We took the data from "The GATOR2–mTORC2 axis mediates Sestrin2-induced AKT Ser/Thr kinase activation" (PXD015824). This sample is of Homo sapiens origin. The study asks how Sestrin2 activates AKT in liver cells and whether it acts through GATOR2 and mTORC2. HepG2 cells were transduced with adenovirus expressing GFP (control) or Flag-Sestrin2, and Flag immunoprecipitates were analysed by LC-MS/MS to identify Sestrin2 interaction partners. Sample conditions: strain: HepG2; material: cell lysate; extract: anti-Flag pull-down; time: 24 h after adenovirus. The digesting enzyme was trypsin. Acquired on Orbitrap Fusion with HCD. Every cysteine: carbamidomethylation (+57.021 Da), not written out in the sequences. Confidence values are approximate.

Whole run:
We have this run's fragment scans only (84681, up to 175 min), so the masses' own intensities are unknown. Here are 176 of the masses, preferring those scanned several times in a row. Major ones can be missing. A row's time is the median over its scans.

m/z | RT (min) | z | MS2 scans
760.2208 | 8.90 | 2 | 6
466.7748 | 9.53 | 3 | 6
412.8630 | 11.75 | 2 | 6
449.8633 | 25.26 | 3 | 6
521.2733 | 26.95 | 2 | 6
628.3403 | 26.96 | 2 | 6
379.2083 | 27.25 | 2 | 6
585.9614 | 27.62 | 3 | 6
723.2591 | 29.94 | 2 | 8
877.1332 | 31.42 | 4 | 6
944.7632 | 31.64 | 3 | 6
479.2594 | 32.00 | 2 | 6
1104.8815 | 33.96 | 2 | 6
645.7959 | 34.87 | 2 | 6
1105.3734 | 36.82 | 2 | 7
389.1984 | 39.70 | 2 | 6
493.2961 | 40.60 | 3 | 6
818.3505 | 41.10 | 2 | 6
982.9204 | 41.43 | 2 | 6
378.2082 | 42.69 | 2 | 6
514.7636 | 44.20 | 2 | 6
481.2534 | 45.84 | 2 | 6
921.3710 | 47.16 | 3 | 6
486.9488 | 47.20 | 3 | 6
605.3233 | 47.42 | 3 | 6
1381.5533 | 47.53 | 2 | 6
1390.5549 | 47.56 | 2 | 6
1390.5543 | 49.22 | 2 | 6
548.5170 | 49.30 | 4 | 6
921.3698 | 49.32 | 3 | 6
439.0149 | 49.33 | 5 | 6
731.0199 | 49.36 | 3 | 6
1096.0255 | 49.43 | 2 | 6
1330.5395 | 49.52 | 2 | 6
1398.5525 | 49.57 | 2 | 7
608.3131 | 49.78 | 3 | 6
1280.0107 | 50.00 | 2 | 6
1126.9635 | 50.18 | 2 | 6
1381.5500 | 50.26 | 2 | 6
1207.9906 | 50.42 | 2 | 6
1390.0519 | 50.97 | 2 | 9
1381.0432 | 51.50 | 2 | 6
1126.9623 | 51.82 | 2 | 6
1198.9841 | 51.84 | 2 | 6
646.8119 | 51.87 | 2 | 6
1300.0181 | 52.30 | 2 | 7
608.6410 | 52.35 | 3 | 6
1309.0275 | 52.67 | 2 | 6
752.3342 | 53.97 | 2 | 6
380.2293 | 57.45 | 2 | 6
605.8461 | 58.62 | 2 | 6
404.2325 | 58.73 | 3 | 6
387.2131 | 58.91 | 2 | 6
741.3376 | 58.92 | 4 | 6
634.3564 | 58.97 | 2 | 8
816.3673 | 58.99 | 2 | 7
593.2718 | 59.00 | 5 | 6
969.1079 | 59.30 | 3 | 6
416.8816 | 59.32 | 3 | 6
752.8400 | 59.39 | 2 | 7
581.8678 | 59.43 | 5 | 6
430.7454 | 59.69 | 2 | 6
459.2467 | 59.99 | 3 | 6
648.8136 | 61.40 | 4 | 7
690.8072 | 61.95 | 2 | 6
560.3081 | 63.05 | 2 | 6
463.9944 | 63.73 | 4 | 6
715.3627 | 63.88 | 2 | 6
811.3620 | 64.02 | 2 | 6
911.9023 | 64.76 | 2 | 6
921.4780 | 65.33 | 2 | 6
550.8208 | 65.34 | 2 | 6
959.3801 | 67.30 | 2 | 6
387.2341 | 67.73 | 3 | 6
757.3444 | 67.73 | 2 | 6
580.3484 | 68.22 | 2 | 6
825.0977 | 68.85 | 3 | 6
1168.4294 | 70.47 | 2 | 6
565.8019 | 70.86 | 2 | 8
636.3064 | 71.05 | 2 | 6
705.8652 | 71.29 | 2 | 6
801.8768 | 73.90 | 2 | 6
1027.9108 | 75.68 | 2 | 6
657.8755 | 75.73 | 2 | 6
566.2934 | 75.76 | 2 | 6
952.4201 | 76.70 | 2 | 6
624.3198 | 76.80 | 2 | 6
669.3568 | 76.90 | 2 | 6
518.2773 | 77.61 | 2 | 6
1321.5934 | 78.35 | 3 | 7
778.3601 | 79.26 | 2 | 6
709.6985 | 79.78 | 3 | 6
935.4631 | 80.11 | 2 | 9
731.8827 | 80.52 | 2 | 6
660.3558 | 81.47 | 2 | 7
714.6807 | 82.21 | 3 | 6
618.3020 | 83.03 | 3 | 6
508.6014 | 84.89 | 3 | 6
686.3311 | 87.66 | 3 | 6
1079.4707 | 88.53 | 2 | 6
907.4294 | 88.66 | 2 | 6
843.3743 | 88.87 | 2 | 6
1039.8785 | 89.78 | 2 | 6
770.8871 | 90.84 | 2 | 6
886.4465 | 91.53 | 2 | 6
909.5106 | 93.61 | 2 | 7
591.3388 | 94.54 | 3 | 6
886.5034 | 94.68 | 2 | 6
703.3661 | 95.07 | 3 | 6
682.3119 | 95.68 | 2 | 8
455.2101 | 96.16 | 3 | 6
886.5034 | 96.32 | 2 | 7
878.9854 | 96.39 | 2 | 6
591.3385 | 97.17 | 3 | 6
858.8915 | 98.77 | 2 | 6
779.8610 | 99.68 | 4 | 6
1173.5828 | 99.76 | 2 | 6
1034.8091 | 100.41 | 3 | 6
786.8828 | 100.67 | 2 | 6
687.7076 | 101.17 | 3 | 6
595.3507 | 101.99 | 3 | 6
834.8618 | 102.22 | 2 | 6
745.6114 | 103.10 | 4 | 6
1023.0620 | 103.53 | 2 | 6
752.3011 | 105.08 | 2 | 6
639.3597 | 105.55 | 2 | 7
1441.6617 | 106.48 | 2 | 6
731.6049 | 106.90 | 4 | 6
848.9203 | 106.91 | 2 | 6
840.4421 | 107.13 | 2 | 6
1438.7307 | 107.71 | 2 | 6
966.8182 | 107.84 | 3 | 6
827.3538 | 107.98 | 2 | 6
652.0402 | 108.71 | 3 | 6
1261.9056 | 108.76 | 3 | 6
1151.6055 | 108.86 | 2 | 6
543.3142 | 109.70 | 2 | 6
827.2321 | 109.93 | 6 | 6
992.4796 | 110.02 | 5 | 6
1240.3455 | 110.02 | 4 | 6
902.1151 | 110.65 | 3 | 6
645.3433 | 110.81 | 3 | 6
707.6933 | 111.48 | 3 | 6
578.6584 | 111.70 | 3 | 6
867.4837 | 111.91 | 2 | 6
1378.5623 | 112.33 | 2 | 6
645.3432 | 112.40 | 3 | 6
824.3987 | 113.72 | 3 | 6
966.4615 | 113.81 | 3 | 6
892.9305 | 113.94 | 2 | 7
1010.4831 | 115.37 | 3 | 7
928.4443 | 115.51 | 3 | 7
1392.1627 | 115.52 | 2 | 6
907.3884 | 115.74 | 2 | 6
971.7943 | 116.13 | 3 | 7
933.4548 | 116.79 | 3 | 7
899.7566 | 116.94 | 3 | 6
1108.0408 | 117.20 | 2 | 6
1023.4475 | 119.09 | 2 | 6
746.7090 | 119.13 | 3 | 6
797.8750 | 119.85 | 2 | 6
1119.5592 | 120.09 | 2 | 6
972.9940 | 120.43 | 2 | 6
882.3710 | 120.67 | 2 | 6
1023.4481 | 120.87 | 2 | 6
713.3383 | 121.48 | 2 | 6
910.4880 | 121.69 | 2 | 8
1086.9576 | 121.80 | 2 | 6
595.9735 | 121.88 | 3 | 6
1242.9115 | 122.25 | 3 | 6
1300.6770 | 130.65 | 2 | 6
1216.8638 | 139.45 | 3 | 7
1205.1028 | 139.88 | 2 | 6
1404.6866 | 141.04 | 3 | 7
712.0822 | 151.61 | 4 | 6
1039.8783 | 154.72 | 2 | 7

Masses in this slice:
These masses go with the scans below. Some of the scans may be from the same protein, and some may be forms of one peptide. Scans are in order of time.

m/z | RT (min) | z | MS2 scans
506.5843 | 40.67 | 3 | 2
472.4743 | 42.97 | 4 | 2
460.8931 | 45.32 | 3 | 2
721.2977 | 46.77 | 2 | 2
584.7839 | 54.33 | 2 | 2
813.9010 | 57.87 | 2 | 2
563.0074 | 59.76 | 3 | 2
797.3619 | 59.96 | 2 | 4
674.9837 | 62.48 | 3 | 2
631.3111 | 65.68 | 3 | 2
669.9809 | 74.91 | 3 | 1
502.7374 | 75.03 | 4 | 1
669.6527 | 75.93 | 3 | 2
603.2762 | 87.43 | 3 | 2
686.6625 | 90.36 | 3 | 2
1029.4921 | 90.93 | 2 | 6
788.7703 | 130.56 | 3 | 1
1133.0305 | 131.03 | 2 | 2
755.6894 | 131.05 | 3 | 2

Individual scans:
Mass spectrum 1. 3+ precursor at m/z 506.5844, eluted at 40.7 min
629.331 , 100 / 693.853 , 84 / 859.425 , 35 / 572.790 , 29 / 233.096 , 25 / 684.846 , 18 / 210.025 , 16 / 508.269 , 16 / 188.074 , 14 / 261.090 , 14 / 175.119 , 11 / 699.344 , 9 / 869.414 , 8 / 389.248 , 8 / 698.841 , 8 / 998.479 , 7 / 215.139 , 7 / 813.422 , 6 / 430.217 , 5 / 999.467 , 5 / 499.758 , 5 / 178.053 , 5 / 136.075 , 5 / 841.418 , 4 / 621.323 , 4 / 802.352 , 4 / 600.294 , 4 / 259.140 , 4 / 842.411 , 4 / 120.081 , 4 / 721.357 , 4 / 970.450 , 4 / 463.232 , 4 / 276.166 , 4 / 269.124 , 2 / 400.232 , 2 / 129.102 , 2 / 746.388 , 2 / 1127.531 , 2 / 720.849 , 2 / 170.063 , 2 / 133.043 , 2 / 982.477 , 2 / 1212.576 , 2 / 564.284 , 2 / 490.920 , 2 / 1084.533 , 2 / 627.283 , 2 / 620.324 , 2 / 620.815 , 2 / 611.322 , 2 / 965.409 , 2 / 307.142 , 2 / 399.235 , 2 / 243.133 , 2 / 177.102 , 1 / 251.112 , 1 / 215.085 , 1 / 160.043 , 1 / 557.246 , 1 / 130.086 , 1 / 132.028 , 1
Top candidate: MELERP(+15.99)GGNEITR (moderate)
From: Fibrinogen alpha chain (FGA, P02671), if the peptide is right
Peak identities: 175.119 (y1) | 276.166 (y2) | 389.248 (y3) | 859.425 (y8) | 430.217 (y8++) | 508.269 (y9++) | 572.790 (y10++) | 629.331 (y11++) | 693.853 (y12++) | 261.090 (b2) | 259.140 (y2-NH3) | 841.418 (y8-H2O) | 499.758 (y9-NH3++) | 620.324 (y11-H2O++) | 620.815 (y11-NH3++) | 684.846 (y12-H2O++) | 233.096 (a2) | 215.139 (int. IT) | 243.133 (int. EL) | 399.235 (int. LER)

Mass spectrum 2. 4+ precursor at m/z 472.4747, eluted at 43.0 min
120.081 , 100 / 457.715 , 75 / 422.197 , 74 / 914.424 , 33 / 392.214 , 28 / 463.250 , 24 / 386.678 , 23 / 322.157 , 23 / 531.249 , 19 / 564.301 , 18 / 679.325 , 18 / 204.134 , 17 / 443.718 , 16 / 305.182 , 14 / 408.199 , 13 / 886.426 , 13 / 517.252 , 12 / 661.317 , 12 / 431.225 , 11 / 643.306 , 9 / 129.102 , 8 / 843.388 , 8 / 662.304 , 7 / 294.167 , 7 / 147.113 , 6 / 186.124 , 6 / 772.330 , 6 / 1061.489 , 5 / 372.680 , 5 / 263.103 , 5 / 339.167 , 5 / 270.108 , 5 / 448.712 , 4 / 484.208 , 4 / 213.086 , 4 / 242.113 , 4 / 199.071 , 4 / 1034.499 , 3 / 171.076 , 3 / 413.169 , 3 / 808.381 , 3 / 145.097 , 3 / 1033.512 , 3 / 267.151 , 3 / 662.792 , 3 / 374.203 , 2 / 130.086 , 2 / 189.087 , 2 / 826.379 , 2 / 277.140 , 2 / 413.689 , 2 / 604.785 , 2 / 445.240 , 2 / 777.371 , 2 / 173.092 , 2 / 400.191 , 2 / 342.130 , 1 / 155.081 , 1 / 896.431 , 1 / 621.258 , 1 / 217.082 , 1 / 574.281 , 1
Top candidate: HRHPDEAAFFDTASTGK (very high)
From: Fibrinogen alpha chain (FGA, P02671)
Peak identities: 147.113 (y1) | 204.134 (y2) | 305.182 (y3) | 392.214 (y4) | 463.250 (y5) | 564.301 (y6) | 679.325 (y7) | 294.167 (b2) | 431.225 (b3) | 643.306 (b5) | 322.157 (b5++) | 386.678 (b6++) | 843.388 (b7) | 422.197 (b7++) | 914.424 (b8) | 457.715 (b8++) | 1061.489 (b9) | 531.249 (b9++) | 604.785 (b10++) | 129.102 (y1-H2O) | 130.086 (y1-NH3) | 186.124 (y2-H2O) | 374.203 (y4-H2O) | 445.240 (y5-H2O) | 661.317 (y7-H2O) | 808.381 (y8-H2O) | 277.140 (b2-NH3) | 448.712 (b8-H2O++) | 886.426 (a8) | 145.097 (int. TA-CO) | 155.081 (int. TA-H2O) | 171.076 (int. ST-H2O) | 173.092 (int. TA) | 189.087 (int. ST) | 199.071 (int. DT-H2O) | 213.086 (int. PD) | 217.082 (int. DT) | 263.103 (int. FD) | 342.130 (int. PDE) | 413.169 (int. PDEA) | 484.208 (int. PDEAA) | 120.081 (imm. F)

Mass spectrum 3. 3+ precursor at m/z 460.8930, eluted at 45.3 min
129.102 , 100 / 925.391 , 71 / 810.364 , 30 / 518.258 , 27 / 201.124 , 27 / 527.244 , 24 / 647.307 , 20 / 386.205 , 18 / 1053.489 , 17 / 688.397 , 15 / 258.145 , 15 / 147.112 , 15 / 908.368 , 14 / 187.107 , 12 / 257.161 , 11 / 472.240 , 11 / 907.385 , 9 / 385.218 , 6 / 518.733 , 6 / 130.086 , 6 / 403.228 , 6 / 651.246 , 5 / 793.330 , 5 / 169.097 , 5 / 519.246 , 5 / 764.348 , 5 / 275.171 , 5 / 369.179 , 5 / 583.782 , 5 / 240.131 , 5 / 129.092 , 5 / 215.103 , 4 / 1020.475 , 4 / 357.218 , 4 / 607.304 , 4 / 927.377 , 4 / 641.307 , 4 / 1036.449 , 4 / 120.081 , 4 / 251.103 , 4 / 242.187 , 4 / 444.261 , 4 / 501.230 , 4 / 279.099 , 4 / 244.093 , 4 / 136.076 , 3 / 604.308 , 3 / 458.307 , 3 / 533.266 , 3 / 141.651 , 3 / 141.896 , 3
Top candidate: VDLKDYEDQQK (very high)
From: Fibrinogen alpha chain (FGA, P02671)
Peak identities: 147.112 (y1) | 275.171 (y2) | 403.228 (y3) | 518.258 (y4) | 647.307 (y5) | 810.364 (y6) | 925.391 (y7) | 1053.489 (y8) | 527.244 (y8++) | 583.782 (y9++) | 641.307 (y10++) | 215.103 (b2) | 129.102 (y1-H2O) | 130.086 (y1-NH3) | 257.161 (y2-H2O) | 258.145 (y2-NH3) | 385.218 (y3-H2O) | 386.205 (y3-NH3) | 501.230 (y4-NH3) | 793.330 (y6-NH3) | 907.385 (y7-H2O) | 908.368 (y7-NH3) | 1036.449 (y8-NH3) | 518.733 (y8-NH3++) | 187.107 (a2) | 242.187 (int. LK) | 244.093 (int. DQ) | 251.103 (int. DY-CO) | 279.099 (int. DY) | 472.240 (int. DLKD) | 136.076 (imm. Y)

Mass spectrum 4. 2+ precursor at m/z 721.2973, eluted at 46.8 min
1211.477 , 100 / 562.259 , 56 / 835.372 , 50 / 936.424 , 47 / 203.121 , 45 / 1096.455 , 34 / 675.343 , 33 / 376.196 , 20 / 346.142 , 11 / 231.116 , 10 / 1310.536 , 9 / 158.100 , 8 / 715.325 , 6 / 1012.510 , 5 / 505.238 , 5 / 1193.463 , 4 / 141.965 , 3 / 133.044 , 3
Top candidate: MVDCTCLGEGSGR (very high)
From: Fibronectin (FN1, P02751)
Peak identities: 376.196 (y4) | 505.238 (y5) | 562.259 (y6) | 675.343 (y7) | 835.372 (y8) | 936.424 (y9) | 1096.455 (y10) | 1211.477 (y11) | 1310.536 (y12) | 231.116 (b2) | 346.142 (b3) | 1193.463 (y11-H2O) | 203.121 (a2) | 133.044 (imm. C(cam))

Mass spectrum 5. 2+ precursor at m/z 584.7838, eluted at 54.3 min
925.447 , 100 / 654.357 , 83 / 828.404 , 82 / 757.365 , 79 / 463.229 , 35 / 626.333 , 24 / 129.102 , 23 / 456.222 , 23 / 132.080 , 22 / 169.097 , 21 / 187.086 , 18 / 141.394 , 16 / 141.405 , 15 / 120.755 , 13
Top candidate: GWPAMGIHGDK (very high)
From: Probable ATP-dependent RNA helicase DDX5 (DDX5, P17844)
Peak identities: 456.222 (y4) | 626.333 (y6) | 757.365 (y7) | 828.404 (y8) | 925.447 (y9) | 463.229 (y9++) | 129.102 (y1-H2O) | 169.097 (int. PA)

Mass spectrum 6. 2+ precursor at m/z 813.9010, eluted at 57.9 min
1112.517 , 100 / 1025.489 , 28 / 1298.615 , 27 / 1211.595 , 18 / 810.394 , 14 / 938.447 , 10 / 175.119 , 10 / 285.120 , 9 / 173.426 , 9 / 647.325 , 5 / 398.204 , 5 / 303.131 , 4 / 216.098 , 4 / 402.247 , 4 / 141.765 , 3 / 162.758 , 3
Top candidate: LSQSVSSQYNMAGVR (very high)
From: Methylosome subunit pICln (CLNS1A, P54105)
Peak identities: 175.119 (y1) | 402.247 (y4) | 647.325 (y6) | 810.394 (y7) | 938.447 (y8) | 1025.489 (y9) | 1112.517 (y10) | 1211.595 (y11) | 1298.615 (y12) | 398.204 (b4-H2O) | 216.098 (int. SQ) | 285.120 (int. SQS-H2O) | 303.131 (int. SQS)

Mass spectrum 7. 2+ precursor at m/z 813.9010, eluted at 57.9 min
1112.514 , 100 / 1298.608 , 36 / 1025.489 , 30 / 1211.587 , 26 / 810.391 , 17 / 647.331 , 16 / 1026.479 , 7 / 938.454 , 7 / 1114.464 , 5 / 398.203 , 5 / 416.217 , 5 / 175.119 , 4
The same precursor as scan 6 and at about the same time. Recurring here: that scan's y1, y6, y7, y8, y9, y10, y11 and y12.
Top candidate: LSQSVSSQYNMAGVR (very high)
From: Methylosome subunit pICln (CLNS1A, P54105)
Peak identities: 175.119 (y1) | 647.331 (y6) | 810.391 (y7) | 938.454 (y8) | 1025.489 (y9) | 1112.514 (y10) | 1211.587 (y11) | 1298.608 (y12) | 416.217 (b4) | 398.203 (b4-H2O)

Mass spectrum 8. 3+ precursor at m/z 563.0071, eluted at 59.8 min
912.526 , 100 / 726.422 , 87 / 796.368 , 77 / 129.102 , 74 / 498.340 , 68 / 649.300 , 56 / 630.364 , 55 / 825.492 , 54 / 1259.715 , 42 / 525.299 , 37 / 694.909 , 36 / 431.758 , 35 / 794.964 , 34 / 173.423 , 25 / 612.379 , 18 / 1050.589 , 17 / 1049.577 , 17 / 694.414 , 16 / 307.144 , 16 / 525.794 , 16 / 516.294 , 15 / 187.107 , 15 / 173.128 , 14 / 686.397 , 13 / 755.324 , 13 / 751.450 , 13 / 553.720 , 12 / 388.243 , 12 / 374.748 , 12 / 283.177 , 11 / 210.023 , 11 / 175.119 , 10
Top candidate: VSLKPLHSVNNPILR (very high)
From: MAP kinase-activated protein kinase 5 (MAPKAPK5, Q8IW41)
Peak identities: 175.119 (y1) | 498.340 (y4) | 612.379 (y5) | 726.422 (y6) | 825.492 (y7) | 912.526 (y8) | 1049.577 (y9) | 525.299 (y9++) | 1259.715 (y11) | 630.364 (y11++) | 694.414 (y12++) | 187.107 (b2) | 388.243 (b7++) | 431.758 (b8++) | 516.294 (y9-H2O++) | 1050.589 (y9 iso1)

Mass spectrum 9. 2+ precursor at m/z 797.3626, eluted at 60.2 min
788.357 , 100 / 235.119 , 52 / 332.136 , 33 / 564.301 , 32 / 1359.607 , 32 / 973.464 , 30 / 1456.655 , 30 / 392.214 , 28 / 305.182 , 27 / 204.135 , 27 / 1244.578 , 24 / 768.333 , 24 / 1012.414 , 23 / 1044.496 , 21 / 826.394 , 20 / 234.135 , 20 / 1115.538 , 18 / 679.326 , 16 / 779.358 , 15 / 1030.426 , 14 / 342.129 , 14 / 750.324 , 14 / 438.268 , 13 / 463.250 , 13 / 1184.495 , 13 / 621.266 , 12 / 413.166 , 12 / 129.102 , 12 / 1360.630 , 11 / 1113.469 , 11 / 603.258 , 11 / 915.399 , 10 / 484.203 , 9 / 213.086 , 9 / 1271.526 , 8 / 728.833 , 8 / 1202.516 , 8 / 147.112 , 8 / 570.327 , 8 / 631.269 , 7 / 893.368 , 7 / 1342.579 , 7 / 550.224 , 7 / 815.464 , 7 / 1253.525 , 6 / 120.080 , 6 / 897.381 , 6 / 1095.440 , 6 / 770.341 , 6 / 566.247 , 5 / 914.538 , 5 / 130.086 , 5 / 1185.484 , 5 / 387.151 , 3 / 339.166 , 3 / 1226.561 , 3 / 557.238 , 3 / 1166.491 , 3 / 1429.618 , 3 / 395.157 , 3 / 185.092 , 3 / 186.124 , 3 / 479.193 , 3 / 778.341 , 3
Compared with scan 2, this peptide measures about 293.16 Da lighter. The peaks in common include that scan's y1, y2, y3, y4, y5, y6 and y7. Shifted by that mass: scan 2's b7 to 550.224 (b5 here), b8 to 621.266 (b6 here), b9 to 768.333 (b7 here).
Top candidate: HPDEAAFFDTASTGK (very high)
From: Fibrinogen alpha chain (FGA, P02671)
Peak identities: 147.112 (y1) | 204.135 (y2) | 305.182 (y3) | 392.214 (y4) | 463.250 (y5) | 564.301 (y6) | 679.326 (y7) | 826.394 (y8) | 973.464 (y9) | 1044.496 (y10) | 1115.538 (y11) | 1244.578 (y12) | 1359.607 (y13) | 1456.655 (y14) | 728.833 (y14++) | 235.119 (b2) | 479.193 (b4) | 550.224 (b5) | 621.266 (b6) | 768.333 (b7) | 915.399 (b8) | 1030.426 (b9) | 566.247 (b10++) | 1202.516 (b11) | 129.102 (y1-H2O) | 130.086 (y1-NH3) | 186.124 (y2-H2O) | 1226.561 (y12-H2O) | 1342.579 (y13-NH3) | 332.136 (b3-H2O) | 603.258 (b6-H2O) | 750.324 (b7-H2O) | 897.381 (b8-H2O) | 1012.414 (b9-H2O) | 1113.469 (b10-H2O) | 557.238 (b10-H2O++) | 1184.495 (b11-H2O) | 1271.526 (b12-H2O) | 788.357 (precursor-H2O++) | 185.092 (int. PD-CO) | 213.086 (int. PD) | 342.129 (int. PDE) | 387.151 (int. DEAA) | 413.166 (int. PDEA) | 484.203 (int. PDEAA) | 631.269 (int. PDEAAF) | 120.080 (imm. F)

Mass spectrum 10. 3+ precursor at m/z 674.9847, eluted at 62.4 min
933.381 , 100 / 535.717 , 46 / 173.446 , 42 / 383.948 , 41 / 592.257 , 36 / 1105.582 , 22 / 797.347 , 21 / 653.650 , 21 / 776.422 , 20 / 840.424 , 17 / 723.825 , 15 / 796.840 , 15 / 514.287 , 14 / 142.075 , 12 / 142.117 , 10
Top candidate: DRSDCLGEHLYVM(+15.99)VNAK (high)
From: Methylosome subunit pICln (CLNS1A, P54105)
Peak identities: 840.424 (y7) | 535.717 (b9++) | 592.257 (b10++) | 796.840 (b13++) | 776.422 (y7-CH4SO) | 653.650 (precursor-CH4SO+++) | 797.347 (b13++ iso1)

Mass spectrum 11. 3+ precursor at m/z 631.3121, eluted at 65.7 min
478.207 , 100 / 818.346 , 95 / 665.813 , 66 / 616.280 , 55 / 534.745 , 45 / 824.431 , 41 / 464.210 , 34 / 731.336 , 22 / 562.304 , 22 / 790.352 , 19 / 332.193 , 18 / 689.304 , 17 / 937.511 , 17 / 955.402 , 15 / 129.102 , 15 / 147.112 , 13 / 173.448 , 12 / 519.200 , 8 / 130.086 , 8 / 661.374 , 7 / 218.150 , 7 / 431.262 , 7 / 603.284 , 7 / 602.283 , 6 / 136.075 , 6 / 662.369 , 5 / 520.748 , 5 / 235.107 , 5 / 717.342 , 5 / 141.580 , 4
Top candidate: RSDCLGEHLYVMVNAK (very high)
From: Methylosome subunit pICln (CLNS1A, P54105)
Peak identities: 147.112 (y1) | 218.150 (y2) | 332.193 (y3) | 431.262 (y4) | 562.304 (y5) | 661.374 (y6) | 824.431 (y7) | 937.511 (y8) | 519.200 (b4) | 689.304 (b6) | 818.346 (b7) | 955.402 (b8) | 478.207 (b8++) | 534.745 (b9++) | 616.280 (b10++) | 665.813 (b11++) | 731.336 (b12++) | 129.102 (y1-H2O) | 130.086 (y1-NH3) | 790.352 (a7) | 136.075 (imm. Y)

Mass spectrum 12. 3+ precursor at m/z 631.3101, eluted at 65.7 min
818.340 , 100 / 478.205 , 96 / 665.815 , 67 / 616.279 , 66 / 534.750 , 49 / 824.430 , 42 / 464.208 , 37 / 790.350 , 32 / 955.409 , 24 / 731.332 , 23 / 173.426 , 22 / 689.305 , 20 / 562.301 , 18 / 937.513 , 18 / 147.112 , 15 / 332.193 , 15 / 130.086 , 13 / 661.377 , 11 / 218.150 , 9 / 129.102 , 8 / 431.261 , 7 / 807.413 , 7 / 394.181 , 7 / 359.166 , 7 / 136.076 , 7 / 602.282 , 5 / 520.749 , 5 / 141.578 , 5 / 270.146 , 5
Same precursor as scan 11 and at about the same time. Recurring here: scan 11's y1, y2, y3, y4, y5, y6, y7 and y8.
Top candidate: RSDCLGEHLYVMVNAK (very high)
From: Methylosome subunit pICln (CLNS1A, P54105)
Peak identities: 147.112 (y1) | 218.150 (y2) | 332.193 (y3) | 431.261 (y4) | 562.301 (y5) | 661.377 (y6) | 824.430 (y7) | 937.513 (y8) | 359.166 (b3) | 689.305 (b6) | 818.340 (b7) | 955.409 (b8) | 478.205 (b8++) | 534.750 (b9++) | 616.279 (b10++) | 665.815 (b11++) | 731.332 (b12++) | 129.102 (y1-H2O) | 130.086 (y1-NH3) | 807.413 (y7-NH3) | 790.350 (a7) | 394.181 (int. YVM) | 136.076 (imm. Y)

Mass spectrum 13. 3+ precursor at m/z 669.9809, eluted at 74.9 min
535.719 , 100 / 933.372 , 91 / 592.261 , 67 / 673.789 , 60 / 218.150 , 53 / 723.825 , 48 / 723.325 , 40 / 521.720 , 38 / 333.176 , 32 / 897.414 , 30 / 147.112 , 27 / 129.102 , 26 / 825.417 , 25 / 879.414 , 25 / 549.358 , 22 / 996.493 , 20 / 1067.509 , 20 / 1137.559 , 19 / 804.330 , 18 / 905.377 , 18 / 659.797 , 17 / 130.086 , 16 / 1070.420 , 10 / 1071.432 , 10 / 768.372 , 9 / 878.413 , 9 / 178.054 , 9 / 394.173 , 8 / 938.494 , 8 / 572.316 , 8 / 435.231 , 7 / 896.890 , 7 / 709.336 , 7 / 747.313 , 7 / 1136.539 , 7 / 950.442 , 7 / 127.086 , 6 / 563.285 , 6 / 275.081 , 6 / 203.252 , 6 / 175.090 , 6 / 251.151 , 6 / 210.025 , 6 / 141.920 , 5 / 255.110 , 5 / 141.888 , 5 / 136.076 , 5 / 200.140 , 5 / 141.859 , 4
Relative to scan 10, the neutral mass is about 15.01 Da lighter. Shared peaks include scan 10's b9++ and b10++. Shifted by that mass: scan 10's y7 to 825.417.
Top candidate: DRSDCLGEHLYVMVN(+0.98)AK (very high)
From: Methylosome subunit pICln (CLNS1A, P54105)
Peak identities: 147.112 (y1) | 218.150 (y2) | 333.176 (y3) | 563.285 (y5) | 825.417 (y7) | 938.494 (y8) | 747.313 (b6) | 804.330 (b7) | 933.372 (b8) | 1070.420 (b9) | 535.719 (b9++) | 592.261 (b10++) | 673.789 (b11++) | 723.325 (b12++) | 129.102 (y1-H2O) | 130.086 (y1-NH3) | 200.140 (y2-H2O) | 255.110 (b2-NH3) | 905.377 (a8) | 251.151 (int. HL) | 136.076 (imm. Y) | 723.825 (b12++ iso1) | 1071.432 (b9 iso1)

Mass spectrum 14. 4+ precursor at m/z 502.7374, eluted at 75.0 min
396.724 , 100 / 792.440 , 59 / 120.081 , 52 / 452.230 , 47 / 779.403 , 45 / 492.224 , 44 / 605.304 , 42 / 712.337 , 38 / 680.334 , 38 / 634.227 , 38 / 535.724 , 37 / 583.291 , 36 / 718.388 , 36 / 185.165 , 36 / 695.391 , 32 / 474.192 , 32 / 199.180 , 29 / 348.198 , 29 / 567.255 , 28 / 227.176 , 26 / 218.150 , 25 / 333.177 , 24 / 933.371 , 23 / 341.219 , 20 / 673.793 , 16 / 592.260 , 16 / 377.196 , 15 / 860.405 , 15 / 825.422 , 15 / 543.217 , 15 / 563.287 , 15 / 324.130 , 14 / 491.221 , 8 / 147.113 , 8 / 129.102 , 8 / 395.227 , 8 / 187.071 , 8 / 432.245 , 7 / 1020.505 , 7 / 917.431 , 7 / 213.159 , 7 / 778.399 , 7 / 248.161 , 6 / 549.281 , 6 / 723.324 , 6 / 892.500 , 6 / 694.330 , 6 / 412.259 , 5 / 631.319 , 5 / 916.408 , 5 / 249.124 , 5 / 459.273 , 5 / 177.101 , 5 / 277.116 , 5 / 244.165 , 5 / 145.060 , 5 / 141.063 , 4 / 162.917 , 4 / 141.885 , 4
The same neutral mass as scan 13, in a different charge state and at about the same time. Recurring here: scan 13's b10++, b11++, b12++, y1, y2, y3, y5 and y7.
Top candidate: DRSDCLGEHLYVMVN(+0.98)AK (very high)
From: Methylosome subunit pICln (CLNS1A, P54105)
Peak identities: 147.113 (y1) | 218.150 (y2) | 333.177 (y3) | 432.245 (y4) | 563.287 (y5) | 825.422 (y7) | 631.319 (y11++) | 474.192 (b4) | 634.227 (b5) | 933.371 (b8) | 535.724 (b9++) | 592.260 (b10++) | 673.793 (b11++) | 723.324 (b12++) | 129.102 (y1-H2O) | 324.130 (int. GEH)

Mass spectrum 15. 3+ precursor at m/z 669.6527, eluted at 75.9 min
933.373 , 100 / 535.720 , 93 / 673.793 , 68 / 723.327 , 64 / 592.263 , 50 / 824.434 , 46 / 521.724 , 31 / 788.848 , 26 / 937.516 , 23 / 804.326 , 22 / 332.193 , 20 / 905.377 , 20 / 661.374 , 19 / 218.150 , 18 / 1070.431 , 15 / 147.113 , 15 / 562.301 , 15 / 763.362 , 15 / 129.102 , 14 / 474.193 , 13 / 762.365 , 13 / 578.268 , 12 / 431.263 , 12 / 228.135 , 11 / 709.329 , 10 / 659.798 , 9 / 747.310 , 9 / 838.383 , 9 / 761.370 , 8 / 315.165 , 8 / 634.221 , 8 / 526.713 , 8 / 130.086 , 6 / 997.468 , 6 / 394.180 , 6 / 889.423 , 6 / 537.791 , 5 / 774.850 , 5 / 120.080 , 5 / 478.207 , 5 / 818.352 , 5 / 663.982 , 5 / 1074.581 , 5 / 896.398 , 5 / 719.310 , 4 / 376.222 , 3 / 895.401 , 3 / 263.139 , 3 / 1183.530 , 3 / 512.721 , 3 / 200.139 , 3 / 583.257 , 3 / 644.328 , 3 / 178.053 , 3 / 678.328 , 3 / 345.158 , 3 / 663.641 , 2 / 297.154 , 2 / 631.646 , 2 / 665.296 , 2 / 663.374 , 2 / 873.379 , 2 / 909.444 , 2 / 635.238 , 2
Compared with scan 14, this peptide measures about 0.98 Da lighter. Recurring here: that scan's b5, b8, b9++, b10++, b11++, b12++, y1 and y2. Shifted by that mass: scan 14's y3 to 332.193, y4 to 431.263, y5 to 562.301, y7 to 824.434.
Top candidate: DRSDCLGEHLYVMVNAK (very high)
From: Methylosome subunit pICln (CLNS1A, P54105)
Peak identities: 147.113 (y1) | 218.150 (y2) | 332.193 (y3) | 431.263 (y4) | 562.301 (y5) | 661.374 (y6) | 824.434 (y7) | 937.516 (y8) | 1074.581 (y9) | 537.791 (y9++) | 474.193 (b4) | 634.221 (b5) | 747.310 (b6) | 804.326 (b7) | 933.373 (b8) | 1070.431 (b9) | 535.720 (b9++) | 592.263 (b10++) | 673.793 (b11++) | 723.327 (b12++) | 788.848 (b13++) | 838.383 (b14++) | 895.401 (b15++) | 129.102 (y1-H2O) | 130.086 (y1-NH3) | 200.139 (y2-H2O) | 315.165 (y3-NH3) | 526.713 (b9-H2O++) | 583.257 (b10-H2O++) | 719.310 (a6) | 905.377 (a8) | 663.982 (precursor-NH3+++) | 263.139 (int. YV) | 345.158 (int. MVN) | 376.222 (int. LYV) | 394.180 (int. YVM)

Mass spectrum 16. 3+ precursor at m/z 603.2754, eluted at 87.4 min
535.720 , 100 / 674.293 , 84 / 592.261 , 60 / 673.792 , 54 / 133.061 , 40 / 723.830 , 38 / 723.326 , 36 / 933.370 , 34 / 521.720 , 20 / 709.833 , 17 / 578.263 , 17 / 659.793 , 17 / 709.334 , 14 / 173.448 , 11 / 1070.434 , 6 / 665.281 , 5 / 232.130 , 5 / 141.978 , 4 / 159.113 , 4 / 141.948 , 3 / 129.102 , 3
Compared with scan 15, this peptide measures about 199.13 Da lighter. Shared peaks include that scan's b8, b9, b9++, b10++, b11++ and b12++. Moved by the same mass: scan 15's y3 to 133.061 (y1 here), y4 to 232.130 (y2 here).
Top candidate: DRSDCLGEHLYVMVN (very high)
From: Methylosome subunit pICln (CLNS1A, P54105)
Peak identities: 133.061 (y1) | 232.130 (y2) | 933.370 (b8) | 1070.434 (b9) | 535.720 (b9++) | 592.261 (b10++) | 673.792 (b11++) | 723.326 (b12++) | 665.281 (b11-NH3++) | 674.293 (b11++ iso1) | 723.830 (b12++ iso1)

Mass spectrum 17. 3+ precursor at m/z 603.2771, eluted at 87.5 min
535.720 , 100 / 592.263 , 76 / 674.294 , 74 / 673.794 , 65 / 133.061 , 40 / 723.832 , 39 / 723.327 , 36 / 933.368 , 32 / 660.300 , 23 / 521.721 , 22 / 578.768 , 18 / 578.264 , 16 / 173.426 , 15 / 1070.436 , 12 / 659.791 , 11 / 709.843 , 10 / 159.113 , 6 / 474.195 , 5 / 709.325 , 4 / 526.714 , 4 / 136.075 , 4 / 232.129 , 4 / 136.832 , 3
Same precursor as scan 16 and at about the same time. The peaks in common include scan 16's b8, b9, b9++, b10++, b11++, b12++, y1 and y2.
Top candidate: DRSDCLGEHLYVMVN (very high)
From: Methylosome subunit pICln (CLNS1A, P54105)
Peak identities: 133.061 (y1) | 232.129 (y2) | 474.195 (b4) | 933.368 (b8) | 1070.436 (b9) | 535.720 (b9++) | 592.263 (b10++) | 673.794 (b11++) | 723.327 (b12++) | 526.714 (b9-H2O++) | 136.075 (imm. Y) | 674.294 (b11++ iso1) | 723.832 (b12++ iso1)

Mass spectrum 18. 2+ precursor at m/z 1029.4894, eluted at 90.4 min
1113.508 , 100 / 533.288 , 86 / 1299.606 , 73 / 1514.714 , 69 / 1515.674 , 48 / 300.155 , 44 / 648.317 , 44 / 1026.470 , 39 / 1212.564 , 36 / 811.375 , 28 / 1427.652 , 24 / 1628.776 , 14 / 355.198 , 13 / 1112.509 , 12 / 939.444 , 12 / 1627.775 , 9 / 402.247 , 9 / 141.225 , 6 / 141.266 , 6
Top candidate: LEGMLSQSVSSQYN(+0.98)MAGVR (very high)
From: Methylosome subunit pICln (CLNS1A, P54105)
Peak identities: 402.247 (y4) | 533.288 (y5) | 648.317 (y6) | 811.375 (y7) | 939.444 (y8) | 1026.470 (y9) | 1113.508 (y10) | 1212.564 (y11) | 1299.606 (y12) | 1427.652 (y13) | 1514.714 (y14) | 1627.775 (y15) | 300.155 (b3) | 1628.776 (y15 iso1)

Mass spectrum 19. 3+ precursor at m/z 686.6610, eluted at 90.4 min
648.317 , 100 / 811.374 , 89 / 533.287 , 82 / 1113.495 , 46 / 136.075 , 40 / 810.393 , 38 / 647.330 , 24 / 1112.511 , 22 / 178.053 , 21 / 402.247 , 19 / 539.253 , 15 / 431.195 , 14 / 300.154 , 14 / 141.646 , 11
The same neutral mass as scan 18, in a different charge state and at about the same time. Shared peaks include that scan's b3, y4, y5, y6, y7 and y10.
Top candidate: LEGMLSQSVSSQYN(+0.98)MAGVR (moderate) / LEGMLSQSVSSQ(+0.98)YNMAGVR (very low)
The fragments leave the site open.
From: Methylosome subunit pICln (CLNS1A, P54105)
Peak identities under the best match: 402.247 (y4) | 533.287 (y5) | 648.317 (y6) | 811.374 (y7) | 1113.495 (y10) | 300.154 (b3) | 431.195 (b4) | 136.075 (imm. Y)

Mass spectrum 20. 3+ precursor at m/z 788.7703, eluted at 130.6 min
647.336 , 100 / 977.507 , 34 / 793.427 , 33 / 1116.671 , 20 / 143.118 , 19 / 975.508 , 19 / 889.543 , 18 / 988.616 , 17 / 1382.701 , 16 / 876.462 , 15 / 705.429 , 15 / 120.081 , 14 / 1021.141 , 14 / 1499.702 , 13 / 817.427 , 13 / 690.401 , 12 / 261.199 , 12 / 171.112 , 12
Top candidate: GPGPGLLLLAVQCLGTAVPSTGASK (high)
From: Fibronectin (FN1, P02751)
Peak identities: 647.336 (y7) | 817.427 (y9) | 975.508 (y11) | 705.429 (b8) | 889.543 (b10) | 988.616 (b11) | 1116.671 (b12) | 143.118 (int. GL-CO) | 171.112 (int. GL)

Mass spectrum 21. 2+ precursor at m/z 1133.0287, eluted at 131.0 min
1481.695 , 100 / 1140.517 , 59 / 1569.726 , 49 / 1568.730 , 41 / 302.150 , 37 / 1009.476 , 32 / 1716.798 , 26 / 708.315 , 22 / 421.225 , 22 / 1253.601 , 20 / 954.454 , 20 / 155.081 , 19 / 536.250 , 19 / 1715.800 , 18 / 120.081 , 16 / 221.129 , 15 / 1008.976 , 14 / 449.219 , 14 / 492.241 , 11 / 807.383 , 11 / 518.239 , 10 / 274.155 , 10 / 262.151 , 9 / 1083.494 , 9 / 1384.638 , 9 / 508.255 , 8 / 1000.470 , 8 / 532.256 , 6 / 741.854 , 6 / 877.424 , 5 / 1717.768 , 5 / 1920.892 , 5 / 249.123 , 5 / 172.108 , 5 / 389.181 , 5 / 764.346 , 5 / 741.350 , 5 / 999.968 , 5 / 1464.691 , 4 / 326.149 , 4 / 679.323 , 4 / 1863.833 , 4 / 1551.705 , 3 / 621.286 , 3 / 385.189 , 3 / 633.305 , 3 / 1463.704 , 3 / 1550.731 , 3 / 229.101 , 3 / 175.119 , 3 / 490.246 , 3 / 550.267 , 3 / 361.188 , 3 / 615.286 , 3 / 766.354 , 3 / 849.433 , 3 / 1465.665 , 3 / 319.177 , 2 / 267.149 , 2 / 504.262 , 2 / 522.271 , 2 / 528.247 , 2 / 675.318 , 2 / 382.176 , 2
Top candidate: TFPGFFSPMLGEFVSETESR (very high)
From: Fibrinogen alpha chain (FGA, P02671)
Peak identities: 175.119 (y1) | 262.151 (y2) | 492.241 (y4) | 621.286 (y5) | 708.315 (y6) | 807.383 (y7) | 954.454 (y8) | 1083.494 (y9) | 1140.517 (y10) | 1253.601 (y11) | 1384.638 (y12) | 1481.695 (y13) | 741.350 (y13++) | 1568.730 (y14) | 1715.800 (y15) | 1008.976 (y18++) | 249.123 (b2) | 550.267 (b5) | 1550.731 (y14-H2O) | 1551.705 (y14-NH3) | 999.968 (y18-H2O++) | 385.189 (b4-H2O) | 532.256 (b5-H2O) | 679.323 (b6-H2O) | 766.354 (b7-H2O) | 221.129 (a2) | 522.271 (a5) | 155.081 (int. PG) | 229.101 (int. PM) | 302.150 (int. FPG) | 382.176 (int. FFS) | 449.219 (int. FPGF) | 528.247 (int. PMLGE) | 536.250 (int. PGFFS) | 633.305 (int. PGFFSP) | 675.318 (int. PMLGEF) | 120.081 (imm. F) | 741.854 (y13++ iso1) | 1000.470 (y18-H2O++ iso1) | 1009.476 (y18++ iso1) | 1569.726 (y14 iso1) | 1716.798 (y15 iso1)

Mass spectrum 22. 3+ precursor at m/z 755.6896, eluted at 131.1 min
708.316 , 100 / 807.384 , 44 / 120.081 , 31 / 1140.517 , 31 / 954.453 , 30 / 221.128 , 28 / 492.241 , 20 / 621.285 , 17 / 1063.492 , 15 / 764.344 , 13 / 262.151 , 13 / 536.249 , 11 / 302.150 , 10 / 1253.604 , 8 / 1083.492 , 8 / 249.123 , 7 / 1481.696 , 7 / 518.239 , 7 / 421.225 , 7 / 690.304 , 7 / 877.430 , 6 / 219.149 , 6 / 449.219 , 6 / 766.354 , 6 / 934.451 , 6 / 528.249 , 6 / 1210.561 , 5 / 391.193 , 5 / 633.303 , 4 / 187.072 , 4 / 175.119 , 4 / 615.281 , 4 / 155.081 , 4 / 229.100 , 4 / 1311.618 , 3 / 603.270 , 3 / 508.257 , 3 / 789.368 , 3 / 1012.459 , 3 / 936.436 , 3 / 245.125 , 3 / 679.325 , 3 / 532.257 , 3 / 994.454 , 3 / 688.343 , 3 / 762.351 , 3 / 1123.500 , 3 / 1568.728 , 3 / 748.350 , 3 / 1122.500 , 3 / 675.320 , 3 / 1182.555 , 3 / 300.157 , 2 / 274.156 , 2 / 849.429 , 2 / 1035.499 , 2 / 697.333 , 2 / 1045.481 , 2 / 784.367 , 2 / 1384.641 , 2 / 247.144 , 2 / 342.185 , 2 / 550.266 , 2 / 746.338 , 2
Same neutral mass as scan 21, at another charge and at about the same time. The peaks in common include that scan's y7, y8, y9, y10, y11, y12, y13 and y14.
Top candidate: TFPGFFSPMLGEFVSETESR (very high)
From: Fibrinogen alpha chain (FGA, P02671)
Peak identities: 175.119 (y1) | 262.151 (y2) | 391.193 (y3) | 492.241 (y4) | 621.285 (y5) | 708.316 (y6) | 807.384 (y7) | 954.453 (y8) | 1083.492 (y9) | 1140.517 (y10) | 1253.604 (y11) | 1384.641 (y12) | 1481.696 (y13) | 1568.728 (y14) | 249.123 (b2) | 550.266 (b5) | 697.333 (b6) | 784.367 (b7) | 1012.459 (b9) | 1182.555 (b11) | 1311.618 (b12) | 245.125 (y2-NH3) | 603.270 (y5-H2O) | 690.304 (y6-H2O) | 789.368 (y7-H2O) | 936.436 (y8-H2O) | 1122.500 (y10-H2O) | 1123.500 (y10-NH3) | 532.257 (b5-H2O) | 679.325 (b6-H2O) | 766.354 (b7-H2O) | 994.454 (b9-H2O) | 221.128 (a2) | 155.081 (int. PG) | 187.072 (int. GE) | 219.149 (int. FV-CO) | 229.100 (int. PM) | 247.144 (int. FV) | 300.157 (int. LGE) | 302.150 (int. FPG) | 342.185 (int. PML) | 449.219 (int. FPGF) | 528.249 (int. PMLGE) | 536.249 (int. PGFFS) | 633.303 (int. PGFFSP) | 675.320 (int. PMLGEF) | 120.081 (imm. F)

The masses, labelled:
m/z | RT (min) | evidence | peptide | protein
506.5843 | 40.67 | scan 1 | MELERP(+15.99)GGNEITR (uncertain) | FGA, if the peptide is right
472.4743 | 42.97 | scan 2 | HRHPDEAAFFDTASTGK | FGA
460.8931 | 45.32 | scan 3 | VDLKDYEDQQK | FGA
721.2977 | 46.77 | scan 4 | MVDCTCLGEGSGR | FN1
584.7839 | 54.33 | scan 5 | GWPAMGIHGDK | DDX5
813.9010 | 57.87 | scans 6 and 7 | LSQSVSSQYNMAGVR | CLNS1A
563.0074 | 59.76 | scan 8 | VSLKPLHSVNNPILR | MAPKAPK5
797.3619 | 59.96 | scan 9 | HPDEAAFFDTASTGK | FGA
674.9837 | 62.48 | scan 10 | DRSDCLGEHLYVM(+15.99)VNAK | CLNS1A
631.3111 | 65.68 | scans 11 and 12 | RSDCLGEHLYVMVNAK | CLNS1A
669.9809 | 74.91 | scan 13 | DRSDCLGEHLYVMVN(+0.98)AK | CLNS1A
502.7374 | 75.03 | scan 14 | DRSDCLGEHLYVMVN(+0.98)AK | CLNS1A
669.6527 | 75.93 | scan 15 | DRSDCLGEHLYVMVNAK | CLNS1A
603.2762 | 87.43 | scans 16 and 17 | DRSDCLGEHLYVMVN | CLNS1A
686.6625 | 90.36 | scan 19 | LEGMLSQSVSSQYN(+0.98)MAGVR (site uncertain) | CLNS1A
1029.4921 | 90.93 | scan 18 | LEGMLSQSVSSQYN(+0.98)MAGVR | CLNS1A
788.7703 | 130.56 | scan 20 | GPGPGLLLLAVQCLGTAVPSTGASK | FN1
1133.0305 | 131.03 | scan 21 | TFPGFFSPMLGEFVSETESR | FGA
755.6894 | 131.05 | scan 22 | TFPGFFSPMLGEFVSETESR | FGA

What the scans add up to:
- Scans 2, 3, 9, 21 and 22: 4 peptides of Fibrinogen alpha chain (FGA, P02671). These scans cover residues 192-202 and 511-547 of its 866 residues. Scan 1 may belong here too.
- Scans 4 and 20: 2 peptides of Fibronectin (FN1, P02751). These scans cover residues 4-28 and 210-222 of its 2477 residues.
- Scans 6, 7, 10, 11, 12, 13, 14, 15, 16, 17, 18 and 19: 5 peptides of Methylosome subunit pICln (CLNS1A, P54105). These scans cover residues 69-85 and 188-206 of its 237 residues.